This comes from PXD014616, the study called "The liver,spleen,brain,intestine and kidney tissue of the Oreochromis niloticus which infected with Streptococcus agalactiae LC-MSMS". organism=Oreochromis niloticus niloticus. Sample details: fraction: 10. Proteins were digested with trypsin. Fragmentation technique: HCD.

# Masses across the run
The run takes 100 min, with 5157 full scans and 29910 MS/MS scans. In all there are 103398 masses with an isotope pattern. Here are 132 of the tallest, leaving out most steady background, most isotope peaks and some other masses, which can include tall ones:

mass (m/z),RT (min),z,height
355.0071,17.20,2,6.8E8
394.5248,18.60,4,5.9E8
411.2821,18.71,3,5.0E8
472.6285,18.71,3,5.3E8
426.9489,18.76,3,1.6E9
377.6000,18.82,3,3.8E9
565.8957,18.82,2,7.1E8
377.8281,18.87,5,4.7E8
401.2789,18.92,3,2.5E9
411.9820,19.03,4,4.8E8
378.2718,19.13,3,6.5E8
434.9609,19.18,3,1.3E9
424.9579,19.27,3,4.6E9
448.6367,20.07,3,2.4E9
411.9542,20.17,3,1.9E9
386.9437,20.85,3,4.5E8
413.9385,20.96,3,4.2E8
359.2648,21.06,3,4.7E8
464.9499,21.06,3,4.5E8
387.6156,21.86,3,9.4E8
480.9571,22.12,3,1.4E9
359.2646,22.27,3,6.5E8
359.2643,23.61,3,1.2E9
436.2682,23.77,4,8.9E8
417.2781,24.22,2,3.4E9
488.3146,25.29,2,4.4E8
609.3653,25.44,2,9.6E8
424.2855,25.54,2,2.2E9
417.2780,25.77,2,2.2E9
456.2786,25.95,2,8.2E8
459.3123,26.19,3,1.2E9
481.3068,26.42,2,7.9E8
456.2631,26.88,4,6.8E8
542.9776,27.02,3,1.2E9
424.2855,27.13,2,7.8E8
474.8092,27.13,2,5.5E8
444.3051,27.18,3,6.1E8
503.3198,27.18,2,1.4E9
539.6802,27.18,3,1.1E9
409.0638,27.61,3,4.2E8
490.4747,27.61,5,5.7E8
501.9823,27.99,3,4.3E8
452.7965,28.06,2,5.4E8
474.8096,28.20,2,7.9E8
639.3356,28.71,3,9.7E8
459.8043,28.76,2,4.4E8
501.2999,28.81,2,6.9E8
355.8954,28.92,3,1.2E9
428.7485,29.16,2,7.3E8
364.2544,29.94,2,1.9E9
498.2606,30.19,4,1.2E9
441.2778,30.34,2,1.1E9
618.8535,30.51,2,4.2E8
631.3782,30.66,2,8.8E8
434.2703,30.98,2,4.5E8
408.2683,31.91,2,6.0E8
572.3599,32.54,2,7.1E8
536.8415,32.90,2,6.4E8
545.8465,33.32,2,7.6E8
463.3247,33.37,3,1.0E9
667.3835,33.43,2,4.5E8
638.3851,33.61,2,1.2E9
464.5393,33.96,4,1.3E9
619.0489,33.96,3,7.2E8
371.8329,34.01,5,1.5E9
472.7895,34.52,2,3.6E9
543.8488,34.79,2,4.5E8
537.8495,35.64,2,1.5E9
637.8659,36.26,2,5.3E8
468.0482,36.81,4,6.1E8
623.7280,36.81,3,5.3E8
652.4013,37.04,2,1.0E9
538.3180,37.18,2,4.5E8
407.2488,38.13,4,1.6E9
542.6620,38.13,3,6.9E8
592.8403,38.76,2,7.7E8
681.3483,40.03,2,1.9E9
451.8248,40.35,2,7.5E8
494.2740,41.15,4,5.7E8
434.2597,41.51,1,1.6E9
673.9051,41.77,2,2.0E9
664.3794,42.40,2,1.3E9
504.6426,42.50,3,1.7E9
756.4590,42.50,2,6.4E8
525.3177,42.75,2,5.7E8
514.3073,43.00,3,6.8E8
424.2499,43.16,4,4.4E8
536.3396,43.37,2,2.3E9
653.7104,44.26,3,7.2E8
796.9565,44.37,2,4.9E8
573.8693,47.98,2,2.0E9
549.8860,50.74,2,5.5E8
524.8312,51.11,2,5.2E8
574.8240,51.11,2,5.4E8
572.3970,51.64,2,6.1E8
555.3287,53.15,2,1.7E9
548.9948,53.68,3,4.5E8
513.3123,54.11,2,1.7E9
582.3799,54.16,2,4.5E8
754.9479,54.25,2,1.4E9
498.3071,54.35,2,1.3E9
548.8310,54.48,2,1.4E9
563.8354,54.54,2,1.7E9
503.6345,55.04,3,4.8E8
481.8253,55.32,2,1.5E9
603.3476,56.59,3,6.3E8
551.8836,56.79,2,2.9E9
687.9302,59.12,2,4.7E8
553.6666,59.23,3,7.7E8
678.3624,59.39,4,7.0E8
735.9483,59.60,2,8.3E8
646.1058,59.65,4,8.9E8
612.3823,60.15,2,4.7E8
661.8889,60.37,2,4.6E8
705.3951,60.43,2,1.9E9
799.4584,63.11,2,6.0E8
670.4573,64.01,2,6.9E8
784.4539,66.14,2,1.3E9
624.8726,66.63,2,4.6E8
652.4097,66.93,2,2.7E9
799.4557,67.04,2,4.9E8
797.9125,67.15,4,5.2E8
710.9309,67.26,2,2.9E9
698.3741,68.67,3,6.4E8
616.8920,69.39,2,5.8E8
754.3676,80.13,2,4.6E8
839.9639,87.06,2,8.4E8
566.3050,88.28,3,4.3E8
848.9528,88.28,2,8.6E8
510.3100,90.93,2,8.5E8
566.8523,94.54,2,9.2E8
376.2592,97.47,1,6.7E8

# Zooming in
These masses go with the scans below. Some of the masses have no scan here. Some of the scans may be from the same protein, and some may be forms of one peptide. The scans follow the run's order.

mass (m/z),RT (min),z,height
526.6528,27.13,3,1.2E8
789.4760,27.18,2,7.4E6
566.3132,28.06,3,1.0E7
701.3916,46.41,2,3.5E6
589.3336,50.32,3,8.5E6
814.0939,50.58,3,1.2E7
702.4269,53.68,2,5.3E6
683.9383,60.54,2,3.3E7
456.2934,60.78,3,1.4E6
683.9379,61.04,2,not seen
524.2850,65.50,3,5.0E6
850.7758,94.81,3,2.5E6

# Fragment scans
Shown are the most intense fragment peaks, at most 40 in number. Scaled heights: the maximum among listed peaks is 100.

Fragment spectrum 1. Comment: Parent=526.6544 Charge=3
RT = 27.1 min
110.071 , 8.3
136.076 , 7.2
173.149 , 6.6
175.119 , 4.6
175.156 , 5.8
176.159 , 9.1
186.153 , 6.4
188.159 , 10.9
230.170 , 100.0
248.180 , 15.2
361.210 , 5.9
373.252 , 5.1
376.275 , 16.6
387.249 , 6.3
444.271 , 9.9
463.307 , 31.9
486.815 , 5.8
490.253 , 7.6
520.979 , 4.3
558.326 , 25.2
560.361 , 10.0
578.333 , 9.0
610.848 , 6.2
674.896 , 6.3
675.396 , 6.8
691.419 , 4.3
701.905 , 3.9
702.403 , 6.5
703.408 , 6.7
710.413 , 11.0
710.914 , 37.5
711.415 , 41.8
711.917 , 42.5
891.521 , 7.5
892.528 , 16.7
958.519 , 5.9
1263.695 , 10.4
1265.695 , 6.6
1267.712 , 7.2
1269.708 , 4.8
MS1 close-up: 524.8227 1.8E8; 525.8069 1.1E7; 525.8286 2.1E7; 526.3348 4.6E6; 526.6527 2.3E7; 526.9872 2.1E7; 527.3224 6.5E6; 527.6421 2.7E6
Identified fragments: [(376.275, "y1"), (463.307, "y2"), (578.333, "y3"), (691.419, "y4"), (387.249, "b3^2"), (444.271, "b4^2"), (558.326, "b6^2"), (520.979, "prec-NH3^3"), (230.170, "whole tag")]
Proposed sequence: [+229.1629]-GK[+229.1629]ENLDSK[+229.1629]
Assignment confidence: almost certain
Not ruled out: -
Protein: Protein S100-A16 (si:ch211-105c13.3, A0A669EVB1)

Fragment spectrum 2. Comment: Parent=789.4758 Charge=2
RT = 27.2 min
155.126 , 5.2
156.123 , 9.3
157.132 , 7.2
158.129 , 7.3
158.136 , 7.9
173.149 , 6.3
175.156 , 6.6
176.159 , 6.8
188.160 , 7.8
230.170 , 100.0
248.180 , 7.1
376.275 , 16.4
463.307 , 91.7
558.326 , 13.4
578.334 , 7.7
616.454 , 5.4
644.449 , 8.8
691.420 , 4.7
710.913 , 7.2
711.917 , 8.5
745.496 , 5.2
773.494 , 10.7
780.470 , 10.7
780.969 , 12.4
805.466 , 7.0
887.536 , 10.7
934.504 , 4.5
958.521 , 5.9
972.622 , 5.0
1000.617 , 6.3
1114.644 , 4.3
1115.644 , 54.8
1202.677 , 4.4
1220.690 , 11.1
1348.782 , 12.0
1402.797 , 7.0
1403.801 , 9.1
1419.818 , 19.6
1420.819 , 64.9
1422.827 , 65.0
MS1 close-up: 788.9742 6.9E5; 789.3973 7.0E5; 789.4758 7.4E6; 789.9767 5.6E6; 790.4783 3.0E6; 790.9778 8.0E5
Same neutral mass as scan 1, at another charge and at about the same time. The peaks in common include that scan's b6^2, y1, y2, y3 and y4.
Identified fragments: [(376.275, "y1"), (463.307, "y2"), (578.334, "y3"), (691.420, "y4"), (805.466, "y5"), (934.504, "y6"), (644.449, "b2"), (773.494, "b3"), (887.536, "b4"), (1000.617, "b5"), (1115.644, "b6"), (558.326, "b6^2"), (1202.677, "b7"), (616.454, "a2"), (745.496, "a3"), (972.622, "a5"), (780.470, "prec-H2O^2"), (780.969, "prec-NH3^2"), (230.170, "whole tag")]
Proposed sequence: [+229.1629]-GK[+229.1629]ENLDSK[+229.1629]
Assignment confidence: almost certain
Not ruled out: -
Protein: Protein S100-A16 (si:ch211-105c13.3, A0A669EVB1)

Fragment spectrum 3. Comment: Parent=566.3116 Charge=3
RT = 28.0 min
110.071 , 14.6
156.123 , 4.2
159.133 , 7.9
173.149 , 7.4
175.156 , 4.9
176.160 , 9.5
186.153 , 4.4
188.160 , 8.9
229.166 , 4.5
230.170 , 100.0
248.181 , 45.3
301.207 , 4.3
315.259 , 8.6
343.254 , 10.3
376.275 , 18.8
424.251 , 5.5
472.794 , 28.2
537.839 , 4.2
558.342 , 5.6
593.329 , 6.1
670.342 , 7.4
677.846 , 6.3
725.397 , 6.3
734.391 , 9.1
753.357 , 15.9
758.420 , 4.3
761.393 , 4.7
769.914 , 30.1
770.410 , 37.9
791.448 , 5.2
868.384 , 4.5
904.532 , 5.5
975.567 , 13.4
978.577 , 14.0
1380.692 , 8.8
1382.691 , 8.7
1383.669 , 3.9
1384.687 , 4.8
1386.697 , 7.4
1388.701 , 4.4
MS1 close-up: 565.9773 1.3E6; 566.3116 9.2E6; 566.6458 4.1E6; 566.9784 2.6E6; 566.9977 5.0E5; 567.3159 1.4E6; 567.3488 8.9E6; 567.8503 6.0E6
Identified fragments: [(376.275, "y1"), (593.329, "y3"), (753.357, "y4"), (868.384, "y5"), (677.846, "y7^2"), (343.254, "b1"), (472.794, "b4^2"), (315.259, "a1"), (230.170, "whole tag")]
Proposed sequence: [+229.1629]-LK[+229.1629]EDC[+57.0215]GC[+57.0215]K[+229.1629]
Assignment confidence: highly likely
Not ruled out: -
Protein: UDP-glucose 4-epimerase (GALE, I3JN19)

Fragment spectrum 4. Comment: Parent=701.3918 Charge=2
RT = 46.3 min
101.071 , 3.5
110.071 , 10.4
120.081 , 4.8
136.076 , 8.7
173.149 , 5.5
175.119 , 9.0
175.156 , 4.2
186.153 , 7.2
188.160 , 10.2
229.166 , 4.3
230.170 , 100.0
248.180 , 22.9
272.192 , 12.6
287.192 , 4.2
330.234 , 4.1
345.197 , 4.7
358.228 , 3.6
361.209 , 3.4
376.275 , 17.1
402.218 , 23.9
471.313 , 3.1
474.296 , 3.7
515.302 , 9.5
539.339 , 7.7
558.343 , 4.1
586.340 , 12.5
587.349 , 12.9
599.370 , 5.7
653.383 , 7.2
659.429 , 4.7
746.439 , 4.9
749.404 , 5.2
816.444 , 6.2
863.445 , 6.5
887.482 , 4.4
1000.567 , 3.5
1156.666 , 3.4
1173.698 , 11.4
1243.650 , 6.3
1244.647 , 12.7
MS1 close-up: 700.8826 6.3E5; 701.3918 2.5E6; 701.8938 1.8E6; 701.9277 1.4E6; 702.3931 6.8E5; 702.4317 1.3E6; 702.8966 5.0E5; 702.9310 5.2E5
Identified fragments: [(376.275, "y1"), (539.339, "y2"), (653.383, "y3"), (816.444, "y4"), (887.482, "y5"), (1000.567, "y6"), (287.192, "b1"), (402.218, "b2"), (515.302, "b3"), (586.340, "b4"), (749.404, "b5"), (863.445, "b6"), (558.343, "a4"), (136.076, "imm. Y"), (230.170, "whole tag")]
Proposed sequence: [+229.1629]-GDLAYNYK[+229.1629]
Assignment confidence: almost certain
Not ruled out: -
Protein: protein disulfide-isomerase (TMX3, I3JGI3)

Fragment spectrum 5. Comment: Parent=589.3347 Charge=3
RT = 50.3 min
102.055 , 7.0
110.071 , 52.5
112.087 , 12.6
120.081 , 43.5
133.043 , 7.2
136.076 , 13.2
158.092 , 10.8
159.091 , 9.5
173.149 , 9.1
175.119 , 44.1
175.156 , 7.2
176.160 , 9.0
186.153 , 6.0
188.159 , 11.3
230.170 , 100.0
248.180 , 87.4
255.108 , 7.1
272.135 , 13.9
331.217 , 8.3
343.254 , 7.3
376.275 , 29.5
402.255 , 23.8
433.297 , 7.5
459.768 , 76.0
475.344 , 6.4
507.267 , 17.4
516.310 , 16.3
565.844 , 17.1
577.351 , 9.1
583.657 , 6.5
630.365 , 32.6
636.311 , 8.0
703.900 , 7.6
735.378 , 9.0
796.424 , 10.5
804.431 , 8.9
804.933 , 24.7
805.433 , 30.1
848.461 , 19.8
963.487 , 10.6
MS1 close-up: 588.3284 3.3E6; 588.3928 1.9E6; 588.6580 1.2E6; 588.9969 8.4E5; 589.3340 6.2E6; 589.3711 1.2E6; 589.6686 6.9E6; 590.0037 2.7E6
Identified fragments: [(175.119, "y1"), (507.267, "y4"), (636.311, "y5"), (735.378, "y6"), (848.461, "y7"), (963.487, "y8"), (331.217, "b1"), (402.255, "b3^2"), (459.768, "b4^2"), (516.310, "b5^2"), (565.844, "b6^2"), (630.365, "b7^2"), (703.900, "b8^2"), (158.092, "y1-NH3"), (272.135, "y2-NH3"), (583.657, "prec-NH3^3"), (102.055, "imm. E"), (112.087, "imm. R-NH3"), (120.081, "imm. F"), (230.170, "whole tag")]
Proposed sequence: [+229.1629]-TK[+229.1629]DDIVEFANR
Assignment confidence: almost certain
Not ruled out: -
Protein: protein disulfide-isomerase (TMX3, I3JGI3)

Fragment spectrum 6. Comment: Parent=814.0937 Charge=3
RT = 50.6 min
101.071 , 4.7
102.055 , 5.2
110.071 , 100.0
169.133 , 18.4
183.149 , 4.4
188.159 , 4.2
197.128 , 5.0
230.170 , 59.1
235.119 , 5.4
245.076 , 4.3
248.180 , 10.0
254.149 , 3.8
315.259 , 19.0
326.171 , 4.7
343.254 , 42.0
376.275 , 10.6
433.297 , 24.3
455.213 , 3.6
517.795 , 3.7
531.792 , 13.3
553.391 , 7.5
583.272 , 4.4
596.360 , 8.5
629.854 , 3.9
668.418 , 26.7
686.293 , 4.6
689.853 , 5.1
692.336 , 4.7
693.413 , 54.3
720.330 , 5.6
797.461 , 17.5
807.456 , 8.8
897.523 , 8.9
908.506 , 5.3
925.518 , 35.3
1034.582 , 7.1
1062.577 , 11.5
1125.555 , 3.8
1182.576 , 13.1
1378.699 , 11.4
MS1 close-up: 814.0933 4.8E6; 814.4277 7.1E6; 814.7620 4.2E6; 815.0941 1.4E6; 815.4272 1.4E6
Identified fragments: [(376.275, "y1"), (433.297, "y2"), (596.360, "y3"), (693.413, "y4"), (807.456, "y5"), (908.506, "y6"), (1125.555, "y8"), (1182.576, "y9"), (1378.699, "y11"), (689.853, "y11^2"), (343.254, "b1"), (553.391, "b3"), (668.418, "b4"), (797.461, "b5"), (925.518, "b6"), (1062.577, "b7"), (531.792, "b7^2"), (629.854, "b9^2"), (315.259, "a1"), (897.523, "a6"), (1034.582, "a7"), (169.133, "internal PV-CO"), (197.128, "internal PV"), (235.119, "internal HP"), (245.076, "internal DE"), (254.149, "internal PVG"), (326.171, "internal PID"), (455.213, "internal PIDE"), (583.272, "internal PIDEQ"), (720.330, "internal PIDEQH"), (101.071, "imm. Q"), (102.055, "imm. E"), (110.071, "imm. H"), (230.170, "whole tag")]
Proposed sequence: [+229.1629]-LPIDEQHPVGGC[+57.0215]TNPYGK[+229.1629]
Assignment confidence: almost certain
Not ruled out: -
Protein: UDP-glucose 4-epimerase (GALE, I3JN19)

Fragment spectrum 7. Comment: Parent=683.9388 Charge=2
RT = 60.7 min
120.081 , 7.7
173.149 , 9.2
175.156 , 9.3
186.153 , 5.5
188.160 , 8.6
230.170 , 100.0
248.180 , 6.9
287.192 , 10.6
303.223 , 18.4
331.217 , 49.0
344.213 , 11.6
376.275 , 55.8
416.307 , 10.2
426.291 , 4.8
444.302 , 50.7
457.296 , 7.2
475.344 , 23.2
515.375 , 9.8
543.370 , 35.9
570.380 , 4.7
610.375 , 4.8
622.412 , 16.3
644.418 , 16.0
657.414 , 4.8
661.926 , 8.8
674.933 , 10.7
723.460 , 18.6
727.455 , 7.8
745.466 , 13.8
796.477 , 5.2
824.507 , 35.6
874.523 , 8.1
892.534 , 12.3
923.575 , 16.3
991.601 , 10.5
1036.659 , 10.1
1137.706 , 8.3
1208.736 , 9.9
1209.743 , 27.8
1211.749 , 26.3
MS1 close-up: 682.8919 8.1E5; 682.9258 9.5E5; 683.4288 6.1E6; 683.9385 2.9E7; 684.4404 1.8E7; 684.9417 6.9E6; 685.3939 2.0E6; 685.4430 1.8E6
Identified fragments: [(376.275, "y1"), (475.344, "y2"), (622.412, "y3"), (723.460, "y4"), (824.507, "y5"), (923.575, "y6"), (1036.659, "y7"), (331.217, "b1"), (444.302, "b2"), (543.370, "b3"), (644.418, "b4"), (745.466, "b5"), (892.534, "b6"), (991.601, "b7"), (426.291, "b2-H2O"), (727.455, "b5-H2O"), (874.523, "b6-H2O"), (303.223, "a1"), (416.307, "a2"), (515.375, "a3"), (674.933, "prec-H2O^2"), (120.081, "imm. F"), (230.170, "whole tag")]
Proposed sequence: [+229.1629]-TLVTTFVK[+229.1629]
Assignment confidence: almost certain
Not ruled out: -
Protein: Protein S100-A16 (si:ch211-105c13.3, A0A669EVB1)

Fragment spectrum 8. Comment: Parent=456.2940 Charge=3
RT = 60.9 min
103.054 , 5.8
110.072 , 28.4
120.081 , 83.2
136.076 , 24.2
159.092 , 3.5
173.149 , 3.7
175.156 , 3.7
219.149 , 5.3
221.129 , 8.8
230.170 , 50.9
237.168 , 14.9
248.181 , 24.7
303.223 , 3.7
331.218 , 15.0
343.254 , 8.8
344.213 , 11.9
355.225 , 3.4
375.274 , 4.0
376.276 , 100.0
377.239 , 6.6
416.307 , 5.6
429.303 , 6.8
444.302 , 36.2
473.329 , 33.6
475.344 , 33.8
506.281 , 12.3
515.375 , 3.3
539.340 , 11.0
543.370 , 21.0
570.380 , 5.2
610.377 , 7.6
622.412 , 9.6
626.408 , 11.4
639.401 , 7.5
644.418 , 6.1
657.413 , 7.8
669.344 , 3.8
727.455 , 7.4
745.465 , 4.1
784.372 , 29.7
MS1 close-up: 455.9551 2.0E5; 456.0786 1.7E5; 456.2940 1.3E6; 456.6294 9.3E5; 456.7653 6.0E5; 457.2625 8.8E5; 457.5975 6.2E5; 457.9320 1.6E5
Same neutral mass as scan 7, in a different charge state and at about the same time. Shared peaks include that scan's b1, b2, b3, b4, b5, y1, y2 and y3.
Identified fragments: [(376.276, "y1"), (475.344, "y2"), (622.412, "y3"), (331.218, "b1"), (444.302, "b2"), (543.370, "b3"), (644.418, "b4"), (745.465, "b5"), (626.408, "b4-H2O"), (727.455, "b5-H2O"), (303.223, "a1"), (416.307, "a2"), (515.375, "a3"), (120.081, "imm. F"), (230.170, "whole tag")]
Proposed sequence: [+229.1629]-TLVTTFVK[+229.1629]
Assignment confidence: almost certain
Not ruled out: -
Protein: Protein S100-A16 (si:ch211-105c13.3, A0A669EVB1)

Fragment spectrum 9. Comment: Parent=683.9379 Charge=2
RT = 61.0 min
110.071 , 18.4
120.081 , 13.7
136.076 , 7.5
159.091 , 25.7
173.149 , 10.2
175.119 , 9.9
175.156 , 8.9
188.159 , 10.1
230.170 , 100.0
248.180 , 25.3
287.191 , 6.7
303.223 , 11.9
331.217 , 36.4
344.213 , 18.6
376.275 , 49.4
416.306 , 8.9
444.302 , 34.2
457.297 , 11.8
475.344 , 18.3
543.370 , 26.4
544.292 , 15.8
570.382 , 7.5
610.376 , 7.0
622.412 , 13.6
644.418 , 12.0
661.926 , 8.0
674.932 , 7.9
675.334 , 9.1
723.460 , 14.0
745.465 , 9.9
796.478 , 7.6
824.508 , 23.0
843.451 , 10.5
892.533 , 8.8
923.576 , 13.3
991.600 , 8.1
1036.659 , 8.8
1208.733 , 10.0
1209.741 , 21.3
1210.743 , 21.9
Same neutral mass as scan 8, in a different charge state and at about the same time. Shared peaks include that scan's b1, b2, b3, b4, b5, y1, y2 and y3.
Identified fragments: [(376.275, "y1"), (475.344, "y2"), (622.412, "y3"), (723.460, "y4"), (824.508, "y5"), (923.576, "y6"), (1036.659, "y7"), (331.217, "b1"), (444.302, "b2"), (543.370, "b3"), (644.418, "b4"), (745.465, "b5"), (892.533, "b6"), (991.600, "b7"), (303.223, "a1"), (416.306, "a2"), (674.932, "prec-H2O^2"), (120.081, "imm. F"), (230.170, "whole tag")]
Proposed sequence: [+229.1629]-TLVTTFVK[+229.1629]
Assignment confidence: almost certain
Not ruled out: -
Protein: Protein S100-A16 (si:ch211-105c13.3, A0A669EVB1)

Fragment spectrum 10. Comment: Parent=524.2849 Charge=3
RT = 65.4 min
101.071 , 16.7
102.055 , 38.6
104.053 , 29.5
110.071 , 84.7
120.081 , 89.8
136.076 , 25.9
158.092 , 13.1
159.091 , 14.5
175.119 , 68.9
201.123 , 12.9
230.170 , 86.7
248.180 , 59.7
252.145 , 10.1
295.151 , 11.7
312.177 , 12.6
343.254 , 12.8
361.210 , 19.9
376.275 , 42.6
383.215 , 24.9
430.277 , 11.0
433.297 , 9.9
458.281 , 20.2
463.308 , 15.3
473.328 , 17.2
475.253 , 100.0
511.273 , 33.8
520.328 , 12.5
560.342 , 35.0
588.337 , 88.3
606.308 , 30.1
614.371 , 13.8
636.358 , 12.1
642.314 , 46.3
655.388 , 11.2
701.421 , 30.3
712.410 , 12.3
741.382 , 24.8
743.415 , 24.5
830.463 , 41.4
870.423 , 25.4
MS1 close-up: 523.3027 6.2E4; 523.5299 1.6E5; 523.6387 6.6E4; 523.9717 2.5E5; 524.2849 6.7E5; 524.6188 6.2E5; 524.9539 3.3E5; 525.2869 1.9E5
Identified fragments: [(175.119, "y1"), (312.177, "y2"), (383.215, "y3"), (511.273, "y4"), (642.314, "y5"), (741.382, "y6"), (870.423, "y7"), (361.210, "b1"), (475.253, "b2"), (588.337, "b3"), (701.421, "b4"), (830.463, "b5"), (158.092, "y1-NH3"), (295.151, "y2-NH3"), (560.342, "a3"), (101.071, "imm. Q"), (102.055, "imm. E"), (104.053, "imm. M"), (110.071, "imm. H"), (230.170, "whole tag")]
Proposed sequence: [+229.1629]-MNLLEVMQAHR
Assignment confidence: almost certain
Not ruled out: -
Protein: UDP-glucose 4-epimerase (GALE, I3JN19)

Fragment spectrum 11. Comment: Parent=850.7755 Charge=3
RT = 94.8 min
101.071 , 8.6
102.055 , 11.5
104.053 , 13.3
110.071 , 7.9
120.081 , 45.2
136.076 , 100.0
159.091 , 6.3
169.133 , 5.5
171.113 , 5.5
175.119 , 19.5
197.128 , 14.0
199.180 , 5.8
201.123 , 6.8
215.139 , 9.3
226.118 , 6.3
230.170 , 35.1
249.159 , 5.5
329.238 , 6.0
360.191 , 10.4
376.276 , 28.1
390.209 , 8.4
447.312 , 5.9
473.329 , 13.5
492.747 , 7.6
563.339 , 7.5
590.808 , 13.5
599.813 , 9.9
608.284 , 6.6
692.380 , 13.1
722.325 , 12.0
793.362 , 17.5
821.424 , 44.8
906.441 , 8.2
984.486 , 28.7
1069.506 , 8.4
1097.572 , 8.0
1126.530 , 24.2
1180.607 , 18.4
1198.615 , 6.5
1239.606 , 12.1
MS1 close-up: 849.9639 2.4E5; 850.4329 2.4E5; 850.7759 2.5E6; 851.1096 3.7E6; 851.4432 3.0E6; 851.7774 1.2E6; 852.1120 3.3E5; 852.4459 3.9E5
Identified fragments: [(175.119, "y1"), (390.209, "y3"), (608.284, "y5"), (722.325, "y6"), (793.362, "y7"), (906.441, "y8"), (1069.506, "y9"), (1126.530, "y10"), (1239.606, "y11"), (329.238, "b1"), (563.339, "b3"), (692.380, "b4"), (821.424, "b5"), (984.486, "b6"), (1097.572, "b7"), (1198.615, "b8"), (1180.607, "b8-H2O"), (171.113, "internal IG"), (197.128, "internal LT-H2O"), (215.139, "internal LT"), (101.071, "imm. Q"), (102.055, "imm. E"), (104.053, "imm. M"), (120.081, "imm. F"), (136.076, "imm. Y"), (230.170, "whole tag")]
Proposed sequence: [+229.1629]-VSFEEYLTLIGYLANSMSQR
Assignment confidence: almost certain
Not ruled out: -
Protein: Protein S100-A16 (si:ch211-105c13.3, A0A669EVB1)

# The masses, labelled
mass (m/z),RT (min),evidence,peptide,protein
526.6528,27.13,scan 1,[+229.1629]-GK[+229.1629]ENLDSK[+229.1629],si:ch211-105c13.3
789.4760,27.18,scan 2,[+229.1629]-GK[+229.1629]ENLDSK[+229.1629],si:ch211-105c13.3
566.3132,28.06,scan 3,[+229.1629]-LK[+229.1629]EDC[+57.0215]GC[+57.0215]K[+229.1629],GALE
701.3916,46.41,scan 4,[+229.1629]-GDLAYNYK[+229.1629],TMX3
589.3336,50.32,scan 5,[+229.1629]-TK[+229.1629]DDIVEFANR,TMX3
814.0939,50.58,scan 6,[+229.1629]-LPIDEQHPVGGC[+57.0215]TNPYGK[+229.1629],GALE
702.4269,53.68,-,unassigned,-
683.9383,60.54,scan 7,[+229.1629]-TLVTTFVK[+229.1629],si:ch211-105c13.3
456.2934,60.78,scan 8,[+229.1629]-TLVTTFVK[+229.1629],si:ch211-105c13.3
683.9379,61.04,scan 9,[+229.1629]-TLVTTFVK[+229.1629],si:ch211-105c13.3
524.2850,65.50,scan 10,[+229.1629]-MNLLEVMQAHR,GALE
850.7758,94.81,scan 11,[+229.1629]-VSFEEYLTLIGYLANSMSQR,si:ch211-105c13.3

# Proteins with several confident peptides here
- Scans 1, 2, 7, 8, 9 and 11: 3 peptides of Protein S100-A16 (si:ch211-105c13.3, A0A669EVB1). These scans cover residues 7-14, 18-25 and 63-82 of its 91 residues.
- Scans 3, 6 and 10: 3 peptides of UDP-glucose 4-epimerase (GALE, I3JN19). These scans cover residues 113-123, 142-159 and 258-265 of its 352 residues.
- Scans 4 and 5: 2 peptides of protein disulfide-isomerase (TMX3, I3JGI3). These scans cover residues 104-111 and 115-125 of its 451 residues.